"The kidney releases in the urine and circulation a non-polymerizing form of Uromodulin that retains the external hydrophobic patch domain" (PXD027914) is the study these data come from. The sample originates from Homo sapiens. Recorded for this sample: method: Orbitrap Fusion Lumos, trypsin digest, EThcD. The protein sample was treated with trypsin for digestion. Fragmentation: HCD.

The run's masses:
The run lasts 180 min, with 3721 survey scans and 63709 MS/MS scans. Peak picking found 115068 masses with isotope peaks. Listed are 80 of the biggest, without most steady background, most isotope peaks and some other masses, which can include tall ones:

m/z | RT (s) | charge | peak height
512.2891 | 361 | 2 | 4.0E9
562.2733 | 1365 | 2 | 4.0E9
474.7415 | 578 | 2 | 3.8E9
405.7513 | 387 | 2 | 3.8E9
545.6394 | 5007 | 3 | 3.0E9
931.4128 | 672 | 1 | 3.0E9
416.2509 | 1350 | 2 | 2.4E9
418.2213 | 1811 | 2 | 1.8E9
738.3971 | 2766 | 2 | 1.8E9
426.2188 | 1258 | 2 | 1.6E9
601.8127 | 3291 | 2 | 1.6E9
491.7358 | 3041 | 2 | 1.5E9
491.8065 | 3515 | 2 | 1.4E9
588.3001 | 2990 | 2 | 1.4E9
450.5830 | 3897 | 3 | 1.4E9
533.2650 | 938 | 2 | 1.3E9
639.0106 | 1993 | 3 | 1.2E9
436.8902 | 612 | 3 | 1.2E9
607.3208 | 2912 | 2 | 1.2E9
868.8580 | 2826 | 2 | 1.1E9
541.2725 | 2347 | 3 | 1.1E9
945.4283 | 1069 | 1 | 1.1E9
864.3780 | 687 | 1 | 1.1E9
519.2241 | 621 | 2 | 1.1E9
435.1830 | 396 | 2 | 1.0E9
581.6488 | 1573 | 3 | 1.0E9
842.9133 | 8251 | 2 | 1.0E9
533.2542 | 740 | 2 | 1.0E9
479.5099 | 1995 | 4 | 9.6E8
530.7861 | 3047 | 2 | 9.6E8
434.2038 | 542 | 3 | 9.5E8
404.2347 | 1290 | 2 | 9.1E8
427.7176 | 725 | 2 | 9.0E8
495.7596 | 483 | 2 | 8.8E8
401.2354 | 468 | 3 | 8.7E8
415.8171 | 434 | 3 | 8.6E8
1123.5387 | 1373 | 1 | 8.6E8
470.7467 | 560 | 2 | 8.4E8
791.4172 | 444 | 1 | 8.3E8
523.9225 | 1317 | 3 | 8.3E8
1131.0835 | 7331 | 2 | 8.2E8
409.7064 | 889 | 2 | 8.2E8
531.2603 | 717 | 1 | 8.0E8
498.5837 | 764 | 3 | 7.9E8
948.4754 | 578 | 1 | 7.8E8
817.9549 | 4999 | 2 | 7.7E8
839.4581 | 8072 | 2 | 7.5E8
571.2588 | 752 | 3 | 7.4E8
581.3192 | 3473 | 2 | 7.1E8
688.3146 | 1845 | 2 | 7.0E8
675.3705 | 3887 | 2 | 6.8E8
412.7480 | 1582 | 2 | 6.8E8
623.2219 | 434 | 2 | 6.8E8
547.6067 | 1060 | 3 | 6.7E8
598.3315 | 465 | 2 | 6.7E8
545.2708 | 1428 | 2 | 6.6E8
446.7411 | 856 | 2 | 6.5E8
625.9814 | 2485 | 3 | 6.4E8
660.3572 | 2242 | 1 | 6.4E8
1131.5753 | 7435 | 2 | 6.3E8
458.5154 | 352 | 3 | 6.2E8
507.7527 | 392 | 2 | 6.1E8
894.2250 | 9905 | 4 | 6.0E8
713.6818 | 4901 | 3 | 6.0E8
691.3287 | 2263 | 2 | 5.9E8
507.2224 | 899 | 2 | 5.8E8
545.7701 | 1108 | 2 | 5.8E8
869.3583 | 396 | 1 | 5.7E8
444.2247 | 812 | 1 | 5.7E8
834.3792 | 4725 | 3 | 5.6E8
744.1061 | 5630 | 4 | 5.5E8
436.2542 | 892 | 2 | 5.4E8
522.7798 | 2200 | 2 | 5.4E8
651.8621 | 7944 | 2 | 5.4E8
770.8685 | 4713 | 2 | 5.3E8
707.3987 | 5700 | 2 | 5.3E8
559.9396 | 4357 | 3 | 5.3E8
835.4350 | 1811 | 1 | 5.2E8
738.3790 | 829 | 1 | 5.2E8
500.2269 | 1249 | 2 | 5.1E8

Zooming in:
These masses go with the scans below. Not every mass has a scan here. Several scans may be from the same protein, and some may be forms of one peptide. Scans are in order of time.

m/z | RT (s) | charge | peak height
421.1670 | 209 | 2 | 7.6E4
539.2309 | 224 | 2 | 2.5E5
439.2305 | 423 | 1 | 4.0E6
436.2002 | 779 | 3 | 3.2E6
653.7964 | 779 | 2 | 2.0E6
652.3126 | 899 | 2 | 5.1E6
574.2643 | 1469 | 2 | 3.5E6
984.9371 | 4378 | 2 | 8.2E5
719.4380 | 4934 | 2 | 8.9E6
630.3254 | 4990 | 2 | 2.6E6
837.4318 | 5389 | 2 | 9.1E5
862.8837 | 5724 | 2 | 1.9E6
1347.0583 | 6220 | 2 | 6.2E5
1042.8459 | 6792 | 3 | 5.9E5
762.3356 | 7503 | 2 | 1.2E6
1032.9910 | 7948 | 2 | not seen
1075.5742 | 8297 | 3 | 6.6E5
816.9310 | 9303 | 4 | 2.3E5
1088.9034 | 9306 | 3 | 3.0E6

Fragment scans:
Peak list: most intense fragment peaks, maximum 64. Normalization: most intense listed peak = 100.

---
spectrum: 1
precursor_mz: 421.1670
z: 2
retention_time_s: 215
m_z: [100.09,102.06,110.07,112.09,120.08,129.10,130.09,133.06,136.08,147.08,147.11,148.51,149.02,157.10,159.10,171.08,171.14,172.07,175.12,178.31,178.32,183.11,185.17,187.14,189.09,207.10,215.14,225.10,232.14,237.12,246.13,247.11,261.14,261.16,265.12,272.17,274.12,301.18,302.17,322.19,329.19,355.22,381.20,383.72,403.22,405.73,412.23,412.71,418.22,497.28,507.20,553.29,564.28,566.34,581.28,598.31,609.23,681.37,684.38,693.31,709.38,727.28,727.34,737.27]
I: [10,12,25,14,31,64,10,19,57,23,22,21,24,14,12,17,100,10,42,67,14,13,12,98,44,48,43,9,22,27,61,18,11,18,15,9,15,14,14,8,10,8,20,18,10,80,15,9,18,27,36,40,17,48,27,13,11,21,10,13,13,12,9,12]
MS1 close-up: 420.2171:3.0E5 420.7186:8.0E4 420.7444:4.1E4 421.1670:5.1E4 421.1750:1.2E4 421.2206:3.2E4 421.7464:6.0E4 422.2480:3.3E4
Potential peptides:
1. NGYC(cam)DGR (prob. 65%)
2. none of these (prob. 35%)
Identified fragments:
112.09: immonium R-NH3
136.08: immonium Y
172.07: b2
175.12: y1
232.14: y2
507.20: y4
727.28: y6

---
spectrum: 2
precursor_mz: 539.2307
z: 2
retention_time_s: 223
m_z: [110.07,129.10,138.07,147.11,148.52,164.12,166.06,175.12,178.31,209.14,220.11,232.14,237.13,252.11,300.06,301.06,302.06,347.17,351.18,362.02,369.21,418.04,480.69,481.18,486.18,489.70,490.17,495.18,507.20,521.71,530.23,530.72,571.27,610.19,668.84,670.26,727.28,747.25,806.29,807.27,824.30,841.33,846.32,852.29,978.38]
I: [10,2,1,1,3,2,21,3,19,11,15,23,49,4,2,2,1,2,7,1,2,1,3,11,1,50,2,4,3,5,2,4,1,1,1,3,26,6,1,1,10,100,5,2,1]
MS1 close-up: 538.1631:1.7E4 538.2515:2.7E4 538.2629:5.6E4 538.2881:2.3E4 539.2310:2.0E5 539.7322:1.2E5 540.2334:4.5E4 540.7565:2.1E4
Potential peptides:
1. VHNGYC(cam)DGR (prob. 99%)
Identified fragments:
110.07: immonium H
175.12: y1
209.14: a2
232.14: y2
237.13: b2
252.11: internal HN
347.17: y3
351.18: b3
480.69: y8-H2O 2+
481.18: y8-NH3 2+
489.70: y8 2+
490.17: y4-NH3
507.20: y4
530.23: parent-H2O 2+
530.72: parent-NH3 2+
571.27: b5
670.26: y5
727.28: y6
824.30: y7-NH3
841.33: y7
846.32: b7
978.38: y8

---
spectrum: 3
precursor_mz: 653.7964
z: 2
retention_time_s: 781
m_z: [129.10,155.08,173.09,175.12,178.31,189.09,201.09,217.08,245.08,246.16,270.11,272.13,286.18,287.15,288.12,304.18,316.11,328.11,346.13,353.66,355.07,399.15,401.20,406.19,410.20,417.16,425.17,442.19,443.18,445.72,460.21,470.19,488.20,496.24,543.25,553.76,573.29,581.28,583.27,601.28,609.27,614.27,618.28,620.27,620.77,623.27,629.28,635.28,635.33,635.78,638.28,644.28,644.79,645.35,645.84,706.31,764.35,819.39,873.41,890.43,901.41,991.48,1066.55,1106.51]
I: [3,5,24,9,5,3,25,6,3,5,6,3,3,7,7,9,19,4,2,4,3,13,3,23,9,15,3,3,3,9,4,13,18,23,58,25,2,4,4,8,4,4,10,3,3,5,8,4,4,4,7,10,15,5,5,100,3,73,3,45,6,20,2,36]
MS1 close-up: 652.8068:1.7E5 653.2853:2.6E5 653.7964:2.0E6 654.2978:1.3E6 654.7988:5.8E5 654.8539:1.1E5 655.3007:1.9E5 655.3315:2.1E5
Potential peptides:
1. AEDTALYHC(cam)AR (prob. 99%)
Identified fragments:
173.09: a2
175.12: y1
189.09: internal DT-CO
201.09: b2
217.08: internal DT
245.08: internal ED
246.16: y2
286.18: internal TAL
288.12: a3
316.11: b3
328.11: internal EDT-H2O
346.13: internal EDT
353.66: y5 2+
399.15: b4-H2O
401.20: internal DTAL
406.19: y3
410.20: y6 2+
417.16: b4
445.72: y7 2+
460.21: a5
470.19: b5-H2O
488.20: b5
496.24: y8 2+
543.25: y4
553.76: y9 2+
573.29: a6
583.27: b6-H2O
601.28: b6
609.27: y10-H2O 2+
618.28: y10 2+
644.79: parent-H2O 2+
706.31: y5
764.35: b7
819.39: y6
873.41: y7-NH3
890.43: y7
901.41: b8
991.48: y8
1106.51: y9

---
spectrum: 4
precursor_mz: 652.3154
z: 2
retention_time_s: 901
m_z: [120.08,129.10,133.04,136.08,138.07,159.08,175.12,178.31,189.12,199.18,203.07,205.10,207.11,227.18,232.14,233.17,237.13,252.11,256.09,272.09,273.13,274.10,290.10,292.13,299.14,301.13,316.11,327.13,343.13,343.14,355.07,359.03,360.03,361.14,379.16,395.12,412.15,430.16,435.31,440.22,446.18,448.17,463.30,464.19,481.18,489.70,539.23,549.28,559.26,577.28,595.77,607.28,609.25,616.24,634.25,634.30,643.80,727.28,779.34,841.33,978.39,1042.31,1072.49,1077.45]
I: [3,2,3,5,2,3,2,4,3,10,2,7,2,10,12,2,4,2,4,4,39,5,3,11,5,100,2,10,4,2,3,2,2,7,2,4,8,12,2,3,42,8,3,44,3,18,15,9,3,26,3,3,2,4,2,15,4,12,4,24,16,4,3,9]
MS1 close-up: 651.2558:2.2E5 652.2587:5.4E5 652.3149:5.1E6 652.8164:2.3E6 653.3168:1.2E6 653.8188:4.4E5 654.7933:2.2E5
Relative to scan 2, the neutral mass is about 226.17 Da heavier. Shared peaks include that scan's y1, y2, y6, y7, y8 and y8 2+. Shifted by that mass: scan 2's b2 to 463.30 (b4 here), b7 to 1072.49 (b9 here).
Potential peptides:
1. LIVHNGYC(cam)DGR (prob. 99%)
Identified fragments:
133.04: immonium C(cam)
136.08: immonium Y
175.12: y1
199.18: a2
227.18: b2
232.14: y2
435.31: a4
463.30: b4
481.18: y8-NH3 2+
489.70: y8 2+
539.23: y9 2+
595.77: y10 2+
643.80: parent-NH3 2+
727.28: y6
841.33: y7
978.39: y8
1072.49: b9
1077.45: y9

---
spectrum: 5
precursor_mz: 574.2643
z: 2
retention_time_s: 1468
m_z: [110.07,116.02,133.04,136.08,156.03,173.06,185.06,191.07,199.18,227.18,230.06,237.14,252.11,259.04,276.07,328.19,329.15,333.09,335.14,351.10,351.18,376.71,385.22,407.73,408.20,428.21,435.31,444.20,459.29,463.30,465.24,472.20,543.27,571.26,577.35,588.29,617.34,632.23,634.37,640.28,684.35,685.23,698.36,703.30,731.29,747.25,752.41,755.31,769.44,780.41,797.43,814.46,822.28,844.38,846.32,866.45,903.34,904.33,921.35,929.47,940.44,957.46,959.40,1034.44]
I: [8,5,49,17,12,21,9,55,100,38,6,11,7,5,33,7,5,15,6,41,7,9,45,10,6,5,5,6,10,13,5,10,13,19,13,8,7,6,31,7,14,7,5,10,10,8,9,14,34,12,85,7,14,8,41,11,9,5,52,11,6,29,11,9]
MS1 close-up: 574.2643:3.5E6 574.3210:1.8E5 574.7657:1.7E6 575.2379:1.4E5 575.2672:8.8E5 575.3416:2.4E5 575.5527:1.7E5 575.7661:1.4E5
Against scan 4, the neutral mass is about 156.10 Da lighter. Shared peaks include scan 4's b2 and b4. Moved by the same mass: scan 4's y7 to 685.23 (y6 here), y8 to 822.28 (y7 here), y9 to 921.35 (y8 here).
Potential peptides:
1. LIVHNGYC(cam)DG (prob. 99%)
Identified fragments:
110.07: immonium H
133.04: immonium C(cam)
136.08: immonium Y
173.06: y2-H2O
191.07: y2
199.18: a2
227.18: b2
237.14: internal VH
252.11: internal HN
276.07: internal C(cam)D
333.09: y3-H2O
335.14: internal NGY
351.10: y3
351.18: internal VHN
408.20: internal VHNG
435.31: a4
463.30: b4
472.20: internal HNGY
577.35: b5
617.34: b6-NH3
634.37: b6
685.23: y6
769.44: a7
780.41: b7-NH3
797.43: b7
822.28: y7
903.34: y8-H2O
904.33: y8-NH3
921.35: y8
929.47: a8
940.44: b8-NH3
957.46: b8
1034.44: y9

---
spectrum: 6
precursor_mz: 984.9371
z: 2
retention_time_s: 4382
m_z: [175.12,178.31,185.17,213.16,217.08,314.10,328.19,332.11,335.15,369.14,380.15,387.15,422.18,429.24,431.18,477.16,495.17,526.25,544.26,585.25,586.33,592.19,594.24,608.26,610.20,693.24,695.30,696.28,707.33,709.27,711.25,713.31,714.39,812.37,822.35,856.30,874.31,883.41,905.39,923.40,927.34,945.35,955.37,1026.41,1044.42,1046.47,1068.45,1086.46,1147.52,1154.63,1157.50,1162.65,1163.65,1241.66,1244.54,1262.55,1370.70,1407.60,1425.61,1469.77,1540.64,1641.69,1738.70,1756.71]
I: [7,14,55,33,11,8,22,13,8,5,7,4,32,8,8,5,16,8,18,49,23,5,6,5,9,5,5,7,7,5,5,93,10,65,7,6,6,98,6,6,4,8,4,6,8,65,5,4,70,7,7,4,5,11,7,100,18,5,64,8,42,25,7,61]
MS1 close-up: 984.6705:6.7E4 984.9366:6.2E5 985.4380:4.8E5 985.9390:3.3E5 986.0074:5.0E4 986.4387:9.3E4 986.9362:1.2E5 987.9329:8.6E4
Potential peptides:
1. IVDTDYDTYAVQYSC(cam)R (prob. 99%)
Identified fragments:
175.12: y1
185.17: a2
213.16: b2
217.08: internal DT
314.10: internal DTD-H2O
328.19: b3
332.11: internal DTD
335.15: y2
380.15: internal TDY
422.18: y3
429.24: b4
431.18: internal VDTD
495.17: internal DTDY
526.25: b5-H2O
544.26: b5
585.25: y4
695.30: y5-H2O
696.28: y5-NH3
707.33: b6
713.31: y5
812.37: y6
822.35: b7
883.41: y7
905.39: b8-H2O
923.40: b8
1046.47: y8
1068.45: b9-H2O
1086.46: b9
1147.52: y9
1157.50: b10
1244.54: y10-H2O
1262.55: y10
1407.60: y11-H2O
1425.61: y11
1540.64: y12
1641.69: y13
1738.70: y14-H2O
1756.71: y14

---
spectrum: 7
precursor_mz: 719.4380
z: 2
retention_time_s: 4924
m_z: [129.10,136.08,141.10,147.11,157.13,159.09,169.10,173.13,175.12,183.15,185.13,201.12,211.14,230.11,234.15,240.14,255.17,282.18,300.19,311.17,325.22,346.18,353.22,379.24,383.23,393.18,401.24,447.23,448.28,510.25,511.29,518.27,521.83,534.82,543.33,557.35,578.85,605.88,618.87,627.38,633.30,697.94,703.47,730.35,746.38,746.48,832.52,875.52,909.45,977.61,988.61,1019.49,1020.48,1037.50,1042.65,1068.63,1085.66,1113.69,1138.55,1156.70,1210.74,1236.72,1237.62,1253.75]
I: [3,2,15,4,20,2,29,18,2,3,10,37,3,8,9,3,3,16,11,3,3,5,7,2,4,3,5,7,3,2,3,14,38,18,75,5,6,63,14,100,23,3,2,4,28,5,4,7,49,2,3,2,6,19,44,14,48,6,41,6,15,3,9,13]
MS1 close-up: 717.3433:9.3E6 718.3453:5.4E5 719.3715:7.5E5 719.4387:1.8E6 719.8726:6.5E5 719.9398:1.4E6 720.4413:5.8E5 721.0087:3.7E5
Potential peptides: no peptide assigned

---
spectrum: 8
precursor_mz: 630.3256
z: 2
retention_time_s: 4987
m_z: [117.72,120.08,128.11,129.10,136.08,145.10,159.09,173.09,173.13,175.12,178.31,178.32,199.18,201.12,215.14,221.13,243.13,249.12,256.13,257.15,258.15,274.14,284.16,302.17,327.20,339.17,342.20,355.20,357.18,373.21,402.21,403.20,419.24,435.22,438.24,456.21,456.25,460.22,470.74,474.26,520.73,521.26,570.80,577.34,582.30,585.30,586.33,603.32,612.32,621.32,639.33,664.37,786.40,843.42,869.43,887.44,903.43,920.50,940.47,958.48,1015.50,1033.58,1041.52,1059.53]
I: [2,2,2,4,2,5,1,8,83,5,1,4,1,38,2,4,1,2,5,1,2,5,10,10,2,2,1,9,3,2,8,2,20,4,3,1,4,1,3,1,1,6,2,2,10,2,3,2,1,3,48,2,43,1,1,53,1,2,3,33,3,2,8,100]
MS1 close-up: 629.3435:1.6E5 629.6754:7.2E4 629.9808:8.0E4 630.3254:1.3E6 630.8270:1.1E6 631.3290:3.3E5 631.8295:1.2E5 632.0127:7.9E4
Potential peptides:
1. TVTATFGYPFR (prob. 99%)
Identified fragments:
120.08: immonium F
136.08: immonium Y
145.10: internal TA-CO
173.09: internal TA
173.13: a2
175.12: y1
201.12: b2
221.13: internal TF-CO
249.12: internal TF
256.13: internal TAT-H2O
274.14: internal TAT
284.16: b3-H2O
302.17: b3
355.20: b4-H2O
373.21: b4
402.21: y3-NH3
419.24: y3
435.22: y7-H2O 2+
456.25: b5-H2O
470.74: y8-H2O 2+
474.26: b5
521.26: y9-H2O 2+
570.80: y10-H2O 2+
582.30: y4
603.32: b6-H2O
621.32: b6
639.33: y5
786.40: y6
869.43: y7-H2O
887.44: y7
940.47: y8-H2O
958.48: y8
1041.52: y9-H2O
1059.53: y9

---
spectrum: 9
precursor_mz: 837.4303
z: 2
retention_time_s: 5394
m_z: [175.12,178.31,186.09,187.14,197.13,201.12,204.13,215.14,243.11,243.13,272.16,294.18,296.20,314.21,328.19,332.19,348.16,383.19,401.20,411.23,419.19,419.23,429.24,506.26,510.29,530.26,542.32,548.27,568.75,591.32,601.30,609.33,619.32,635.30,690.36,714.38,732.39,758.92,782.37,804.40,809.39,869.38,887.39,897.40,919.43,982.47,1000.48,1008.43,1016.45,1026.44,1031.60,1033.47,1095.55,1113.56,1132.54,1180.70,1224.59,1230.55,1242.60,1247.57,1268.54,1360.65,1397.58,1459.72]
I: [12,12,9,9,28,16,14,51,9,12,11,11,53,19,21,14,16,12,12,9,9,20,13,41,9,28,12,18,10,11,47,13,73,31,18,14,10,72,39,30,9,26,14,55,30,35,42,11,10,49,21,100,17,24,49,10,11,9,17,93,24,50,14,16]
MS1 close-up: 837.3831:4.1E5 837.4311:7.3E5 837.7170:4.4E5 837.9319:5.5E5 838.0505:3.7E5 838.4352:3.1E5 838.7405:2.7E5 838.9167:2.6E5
Potential peptides:
1. ITVLDVNDNAPAFER (prob. 99%)
Identified fragments:
175.12: y1
186.09: internal NA
187.14: a2
197.13: b2-H2O
201.12: internal TV
215.14: b2
296.20: b3-H2O
314.21: b3
328.19: internal VLD
348.16: internal AFE
429.24: internal TVLD
542.32: b5
619.32: y5
690.36: y6
804.40: y7
919.43: y8
1016.45: y9-NH3
1033.47: y9
1132.54: y10
1230.55: y11-NH3
1247.57: y11
1360.65: y12
1459.72: y13

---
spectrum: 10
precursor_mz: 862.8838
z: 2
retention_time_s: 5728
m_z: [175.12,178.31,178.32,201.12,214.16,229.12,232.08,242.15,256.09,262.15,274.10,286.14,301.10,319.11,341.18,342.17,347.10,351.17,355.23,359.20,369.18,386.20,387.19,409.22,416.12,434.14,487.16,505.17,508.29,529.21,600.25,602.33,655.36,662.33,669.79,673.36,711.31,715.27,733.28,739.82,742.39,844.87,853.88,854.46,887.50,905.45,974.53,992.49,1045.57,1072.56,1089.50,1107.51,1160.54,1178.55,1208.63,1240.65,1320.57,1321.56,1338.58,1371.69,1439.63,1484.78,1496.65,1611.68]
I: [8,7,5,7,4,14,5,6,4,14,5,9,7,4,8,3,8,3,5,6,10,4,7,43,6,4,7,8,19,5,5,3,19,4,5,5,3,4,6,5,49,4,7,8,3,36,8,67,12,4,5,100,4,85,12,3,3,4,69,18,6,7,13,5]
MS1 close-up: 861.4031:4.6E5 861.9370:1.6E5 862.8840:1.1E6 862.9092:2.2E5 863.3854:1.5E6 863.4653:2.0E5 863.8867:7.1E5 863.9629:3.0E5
Potential peptides:
1. LDGTC(cam)ADSYSFVFSR (prob. 99%)
Identified fragments:
175.12: y1
201.12: a2
229.12: b2
232.08: internal C(cam)A
256.09: internal DGT-H2O
262.15: y2
274.10: internal DGT
286.14: b3
301.10: internal GTC(cam)-H2O
319.11: internal GTC(cam)
347.10: internal C(cam)AD
369.18: b4-H2O
387.19: b4
409.22: y3
434.14: internal DGTC(cam)
508.29: y4
529.21: b5-H2O
600.25: b6-H2O
655.36: y5
669.79: y11 2+
711.31: y12-H2O 2+
715.27: b7-H2O
733.28: b7
739.82: y13-H2O 2+
742.39: y6
853.88: parent-H2O 2+
905.45: y7
992.49: y8
1089.50: y9-H2O
1107.51: y9
1160.54: y10-H2O
1178.55: y10
1320.57: y11-H2O
1321.56: y11-NH3
1338.58: y11
1439.63: y12
1496.65: y13
1611.68: y14

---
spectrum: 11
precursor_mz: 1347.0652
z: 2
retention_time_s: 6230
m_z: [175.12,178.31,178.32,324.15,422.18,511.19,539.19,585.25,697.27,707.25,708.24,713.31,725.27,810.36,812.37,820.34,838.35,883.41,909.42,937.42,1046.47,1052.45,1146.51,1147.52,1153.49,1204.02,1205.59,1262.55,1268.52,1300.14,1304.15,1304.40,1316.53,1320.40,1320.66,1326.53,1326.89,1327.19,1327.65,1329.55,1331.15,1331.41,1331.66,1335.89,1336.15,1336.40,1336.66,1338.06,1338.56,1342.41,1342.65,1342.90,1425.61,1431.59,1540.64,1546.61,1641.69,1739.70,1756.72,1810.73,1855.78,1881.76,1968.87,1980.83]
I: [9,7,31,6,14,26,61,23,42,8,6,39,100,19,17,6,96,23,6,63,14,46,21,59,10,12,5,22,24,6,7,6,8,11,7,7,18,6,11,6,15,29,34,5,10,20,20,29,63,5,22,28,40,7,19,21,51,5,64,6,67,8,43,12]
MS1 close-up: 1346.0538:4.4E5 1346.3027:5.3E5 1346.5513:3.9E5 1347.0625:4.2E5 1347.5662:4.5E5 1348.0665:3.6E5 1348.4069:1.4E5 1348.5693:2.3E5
Against scan 6, this peptide measures about 724.26 Da heavier. Recurring here: scan 6's y7, y8, y9, y10, y11, y12, y13 and y14. Moved by the same mass: scan 6's b2 to 937.42 (b8 here), b3 to 1052.45 (b9 here), b4 to 1153.49 (b10 here), b5 to 1268.52 (b11 here), b6 to 1431.59 (b12 here).
Potential peptides:
1. GNDDHWIVDTDYDTYAVQYSC(cam)R (prob. 99%)
Identified fragments:
175.12: y1
324.15: internal HW
422.18: y3
511.19: a5
539.19: b5
585.25: y4
697.27: a6
707.25: b6-H2O
708.24: b6-NH3
713.31: y5
725.27: b6
810.36: a7
812.37: y6
820.34: b7-H2O
838.35: b7
883.41: y7
909.42: a8
937.42: b8
1046.47: y8
1052.45: b9
1146.51: y18 2+
1147.52: y9
1153.49: b10
1204.02: y19 2+
1262.55: y10
1268.52: b11
1338.06: parent-H2O 2+
1338.56: parent-NH3 2+
1425.61: y11
1431.59: b12
1540.64: y12
1546.61: b13
1641.69: y13
1739.70: y14-NH3
1756.72: y14
1810.73: b15
1855.78: y15
1881.76: b16
1968.87: y16
1980.83: b17

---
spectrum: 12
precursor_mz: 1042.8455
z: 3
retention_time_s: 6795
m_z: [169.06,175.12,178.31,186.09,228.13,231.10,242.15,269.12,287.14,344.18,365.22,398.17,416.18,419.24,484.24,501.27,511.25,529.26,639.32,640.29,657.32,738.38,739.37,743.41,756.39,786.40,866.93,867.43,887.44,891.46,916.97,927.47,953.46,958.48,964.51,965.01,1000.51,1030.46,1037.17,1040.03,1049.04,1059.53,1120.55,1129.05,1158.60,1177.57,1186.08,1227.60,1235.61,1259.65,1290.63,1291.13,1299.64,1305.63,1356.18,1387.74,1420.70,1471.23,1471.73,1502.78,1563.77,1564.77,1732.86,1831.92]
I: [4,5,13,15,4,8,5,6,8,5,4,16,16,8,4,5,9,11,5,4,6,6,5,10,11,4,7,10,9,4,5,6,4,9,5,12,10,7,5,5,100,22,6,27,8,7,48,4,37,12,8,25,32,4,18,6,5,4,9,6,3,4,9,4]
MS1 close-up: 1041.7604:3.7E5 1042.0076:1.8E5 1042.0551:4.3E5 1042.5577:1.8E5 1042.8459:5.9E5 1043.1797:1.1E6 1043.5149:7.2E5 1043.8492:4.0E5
Against scan 8, this peptide measures about 1866.88 Da heavier. Shared peaks include scan 8's y1, y3, y5, y6, y7, y8 and y9.
Potential peptides:
1. GQTEIQVNC(cam)PPAVTEN(deam)KTVTATFGYPFR (prob. 98%)
Identified fragments:
169.06: b2-NH3
175.12: y1
186.09: b2
228.13: internal QV
231.10: internal TE
242.15: internal IQ
269.12: b3-H2O
287.14: b3
344.18: internal TEI
365.22: internal PPAV
398.17: b4-H2O
416.18: b4
419.24: y3
501.27: a5
511.25: b5-H2O
529.26: b5
639.32: y5
640.29: b6-NH3
657.32: b6
738.38: b7-H2O
739.37: b7-NH3
756.39: b7
786.40: y6
866.93: y15 2+
867.43: y15 2+ isotope
887.44: y7
958.48: y8
1000.51: y18 2+
1030.46: b9
1037.17: parent-NH3 3+
1040.03: y19-H2O 2+
1049.04: y19 2+
1059.53: y9
1120.55: b21 2+
1129.05: y20 2+
1158.60: y10
1177.57: y21-NH3 2+
1186.08: y21 2+
1235.61: y22 2+
1259.65: y11
1290.63: y23-H2O 2+
1291.13: y23-NH3 2+
1299.64: y23 2+
1356.18: y24 2+
1387.74: y12
1420.70: y25 2+
1471.23: y26 2+
1471.73: y26 2+ isotope
1502.78: y13
1563.77: parent 2+
1732.86: y15
1831.92: y16

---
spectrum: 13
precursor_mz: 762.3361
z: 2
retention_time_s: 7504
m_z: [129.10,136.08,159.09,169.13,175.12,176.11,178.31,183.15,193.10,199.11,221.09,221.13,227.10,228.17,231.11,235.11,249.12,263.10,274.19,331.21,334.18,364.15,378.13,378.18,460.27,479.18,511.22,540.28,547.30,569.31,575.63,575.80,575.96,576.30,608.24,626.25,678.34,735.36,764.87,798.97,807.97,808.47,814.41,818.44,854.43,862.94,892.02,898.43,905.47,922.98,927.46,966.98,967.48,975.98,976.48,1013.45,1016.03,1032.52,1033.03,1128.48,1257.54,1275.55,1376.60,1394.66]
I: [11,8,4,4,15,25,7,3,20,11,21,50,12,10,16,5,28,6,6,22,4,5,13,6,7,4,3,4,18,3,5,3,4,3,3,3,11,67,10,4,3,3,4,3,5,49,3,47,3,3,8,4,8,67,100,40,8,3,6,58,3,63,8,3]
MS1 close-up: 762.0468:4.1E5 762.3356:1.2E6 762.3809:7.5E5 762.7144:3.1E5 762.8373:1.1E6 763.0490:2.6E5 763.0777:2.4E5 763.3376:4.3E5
Potential peptides:
1. FTFDDYGMSWVR (prob. 99%)
Identified fragments:
136.08: immonium Y
159.09: immonium W
175.12: y1
193.10: internal YG-CO
221.09: internal YG
221.13: a2
231.11: b2-H2O
235.11: internal FD-CO
249.12: b2
263.10: internal FD
274.19: y2
364.15: internal TFD
378.13: internal FDD
378.18: b3-H2O
460.27: y3
479.18: internal TFDD
511.22: b4
547.30: y4
608.24: b5-H2O
626.25: b5
678.34: y5
735.36: y6
898.43: y7
1013.45: y8
1128.48: y9
1257.54: y10-H2O
1275.55: y10
1376.60: y11

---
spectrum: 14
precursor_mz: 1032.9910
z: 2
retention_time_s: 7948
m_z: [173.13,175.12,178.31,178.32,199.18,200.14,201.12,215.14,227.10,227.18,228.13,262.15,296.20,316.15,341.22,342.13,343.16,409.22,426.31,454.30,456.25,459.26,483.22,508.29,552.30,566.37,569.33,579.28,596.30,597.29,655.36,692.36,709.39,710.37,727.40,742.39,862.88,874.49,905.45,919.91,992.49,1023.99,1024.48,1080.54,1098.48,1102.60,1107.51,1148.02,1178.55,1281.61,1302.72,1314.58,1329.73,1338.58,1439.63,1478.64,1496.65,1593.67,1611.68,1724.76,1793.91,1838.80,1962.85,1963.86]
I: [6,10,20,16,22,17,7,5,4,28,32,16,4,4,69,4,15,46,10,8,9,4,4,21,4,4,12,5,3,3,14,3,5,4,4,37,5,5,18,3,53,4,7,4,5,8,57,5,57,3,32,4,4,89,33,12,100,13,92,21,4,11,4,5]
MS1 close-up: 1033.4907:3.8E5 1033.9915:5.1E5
Relative to scan 10, this peptide measures about 340.21 Da heavier. Recurring here: scan 10's y7, y8, y9, y10, y11, y12, y13 and y14. Shifted by that mass: that scan's b2 to 569.33 (b5 here), b4 to 727.40 (b7 here).
Potential peptides:
1. LLNLDGTC(cam)ADSYSFVFSR (prob. 99%)
Identified fragments:
175.12: y1
199.18: a2
200.14: internal LN-CO
227.18: b2
228.13: internal LN
262.15: y2
341.22: b3
343.16: internal NLD
409.22: y3
426.31: a4
454.30: b4
456.25: internal LNLD
508.29: y4
552.30: b5-NH3
569.33: b5
655.36: y5
709.39: b7-H2O
710.37: b7-NH3
727.40: b7
742.39: y6
862.88: y15 2+
905.45: y7
919.91: y16 2+
992.49: y8
1023.99: parent-H2O 2+
1024.48: parent-NH3 2+
1107.51: y9
1178.55: y10
1338.58: y11
1439.63: y12
1478.64: y13-H2O
1496.65: y13
1593.67: y14-H2O
1611.68: y14
1724.76: y15
1838.80: y16

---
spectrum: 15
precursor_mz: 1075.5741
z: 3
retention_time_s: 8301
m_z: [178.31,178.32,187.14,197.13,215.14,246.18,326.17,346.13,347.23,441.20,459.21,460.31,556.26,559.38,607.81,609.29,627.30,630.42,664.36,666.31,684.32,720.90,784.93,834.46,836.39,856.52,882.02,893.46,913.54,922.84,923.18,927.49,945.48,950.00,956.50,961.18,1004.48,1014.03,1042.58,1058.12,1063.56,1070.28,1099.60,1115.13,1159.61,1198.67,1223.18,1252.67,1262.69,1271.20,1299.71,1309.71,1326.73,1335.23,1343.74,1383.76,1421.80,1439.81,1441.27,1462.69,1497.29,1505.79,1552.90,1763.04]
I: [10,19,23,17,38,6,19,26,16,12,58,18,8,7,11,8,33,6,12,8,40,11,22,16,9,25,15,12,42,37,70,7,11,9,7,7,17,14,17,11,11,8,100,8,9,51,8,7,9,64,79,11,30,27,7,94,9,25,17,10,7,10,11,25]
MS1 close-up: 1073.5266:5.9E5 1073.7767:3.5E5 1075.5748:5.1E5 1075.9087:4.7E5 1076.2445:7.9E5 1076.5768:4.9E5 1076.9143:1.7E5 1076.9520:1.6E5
Potential peptides:
1. LTEDPAGPSQN(deam)LTHPLLLQVGEGPEAVLTVK (prob. 85%)
2. none of these (prob. 15%)
Identified fragments:
187.14: a2
197.13: b2-H2O
215.14: b2
246.18: y2
326.17: b3-H2O
346.13: internal TED
347.23: y3
441.20: b4-H2O
459.21: b4
460.31: y4
556.26: b5
559.38: y5
609.29: b6-H2O
627.30: b6
630.42: y6
666.31: b7-H2O
684.32: b7
856.52: y8
882.02: y17 2+
893.46: b17 2+
913.54: y9
950.00: b18 2+
961.18: y28 3+
1014.03: b19 2+
1042.58: y10
1063.56: b20 2+
1099.60: y11
1115.13: y21 2+
1198.67: y12
1262.69: y24-NH3 2+
1271.20: y24 2+
1299.71: y25 2+
1309.71: y13-NH3
1326.73: y13
1335.23: y26 2+
1383.76: y27 2+
1421.80: y14-H2O
1439.81: y14
1441.27: y28 2+
1462.69: b14
1497.29: y29-NH3 2+
1505.79: y29 2+
1552.90: y15
1763.04: y17

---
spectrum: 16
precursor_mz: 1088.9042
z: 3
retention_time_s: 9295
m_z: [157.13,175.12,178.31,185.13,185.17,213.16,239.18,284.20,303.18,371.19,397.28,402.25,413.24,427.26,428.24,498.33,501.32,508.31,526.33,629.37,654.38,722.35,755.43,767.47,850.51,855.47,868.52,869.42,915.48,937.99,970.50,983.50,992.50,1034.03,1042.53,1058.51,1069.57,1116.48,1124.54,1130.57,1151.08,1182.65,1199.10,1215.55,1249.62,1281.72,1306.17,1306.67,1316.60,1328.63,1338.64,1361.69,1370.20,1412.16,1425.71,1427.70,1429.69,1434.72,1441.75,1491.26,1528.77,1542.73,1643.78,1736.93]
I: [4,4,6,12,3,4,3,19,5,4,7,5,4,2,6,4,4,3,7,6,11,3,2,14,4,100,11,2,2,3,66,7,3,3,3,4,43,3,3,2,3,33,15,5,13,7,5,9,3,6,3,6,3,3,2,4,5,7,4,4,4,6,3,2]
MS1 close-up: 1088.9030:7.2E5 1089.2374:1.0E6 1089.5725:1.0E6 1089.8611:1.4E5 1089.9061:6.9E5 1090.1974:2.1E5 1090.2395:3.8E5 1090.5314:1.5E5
Potential peptides:
1. ALVLEQLTPALHSTN(deam)FSC(cam)VLVDPEQVVQR (prob. 90%)
Identified fragments:
157.13: a2
175.12: y1
185.13: b2
185.17: internal LV-CO
213.16: internal LV
284.20: b3
303.18: y2
371.19: internal LEQ
397.28: b4
402.25: y3
427.26: internal VLVD
428.24: y7 2+
498.33: a5
501.32: y4
508.31: b5-H2O
526.33: b5
629.37: y5
654.38: b6
767.47: b7
850.51: b8-H2O
855.47: y7
868.52: b8
970.50: y8
983.50: b18-H2O 2+
992.50: b18 2+
1058.51: y18 2+
1069.57: y9
1182.65: y10
1199.10: y21 2+
1249.62: y22 2+
1281.72: y11
1306.17: y23 2+
1306.67: y23 2+ isotope
1361.69: y24-NH3 2+
1370.20: y24 2+
1425.71: y25-H2O 2+
1434.72: y25 2+
1441.75: y12
1491.26: y26 2+
1528.77: y13
1736.93: b16

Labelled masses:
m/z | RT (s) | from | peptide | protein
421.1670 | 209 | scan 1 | NGYC(cam)DGR (uncertain) | RBP4, if the peptide is right
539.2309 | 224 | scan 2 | VHNGYC(cam)DGR | RBP4
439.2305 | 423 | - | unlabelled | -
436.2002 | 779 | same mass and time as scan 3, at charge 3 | AEDTALYHC(cam)AR | IGHV3-20
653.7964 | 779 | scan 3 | AEDTALYHC(cam)AR | IGHV3-20
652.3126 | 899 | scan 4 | LIVHNGYC(cam)DGR | RBP4
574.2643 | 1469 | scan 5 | LIVHNGYC(cam)DG | RBP4
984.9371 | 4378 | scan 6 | IVDTDYDTYAVQYSC(cam)R | RBP4
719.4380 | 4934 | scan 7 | unlabelled | -
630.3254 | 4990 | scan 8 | TVTATFGYPFR | SYPL1
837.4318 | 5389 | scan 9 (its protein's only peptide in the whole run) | ITVLDVNDNAPAFER | PCDHA3 (rests on one peptide)
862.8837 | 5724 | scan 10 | LDGTC(cam)ADSYSFVFSR | RBP4
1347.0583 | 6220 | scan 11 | GNDDHWIVDTDYDTYAVQYSC(cam)R | RBP4
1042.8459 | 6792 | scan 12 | GQTEIQVNC(cam)PPAVTEN(deam)KTVTATFGYPFR | SYPL1
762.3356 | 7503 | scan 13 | FTFDDYGMSWVR | IGHV3-20
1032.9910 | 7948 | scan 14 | LLNLDGTC(cam)ADSYSFVFSR | RBP4
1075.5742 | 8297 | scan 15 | LTEDPAGPSQN(deam)LTHPLLLQVGEGPEAVLTVK | ITIH5
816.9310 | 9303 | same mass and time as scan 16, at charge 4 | ALVLEQLTPALHSTN(deam)FSC(cam)VLVDPEQVVQR | IL18BP
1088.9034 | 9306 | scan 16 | ALVLEQLTPALHSTN(deam)FSC(cam)VLVDPEQVVQR | IL18BP

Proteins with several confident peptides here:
- Scans 2, 4, 5, 6, 10, 11 and 14: 7 peptides of Retinol-binding protein 4 (RBP4, P02753). These scans cover residues 118-157 and 185-195 of its 201 residues. Scan 1 may belong here too.
- Scans 3 and 13: 2 peptides of Immunoglobulin heavy variable 3-20 (IGHV3-20, A0A0C4DH32). These scans cover residues 46-57 and 107-117 of its 117 residues.
- Scans 8 and 12: 2 peptides of Synaptophysin-like protein 1 (SYPL1, Q16563). These scans cover residues 56-83 of its 259 residues.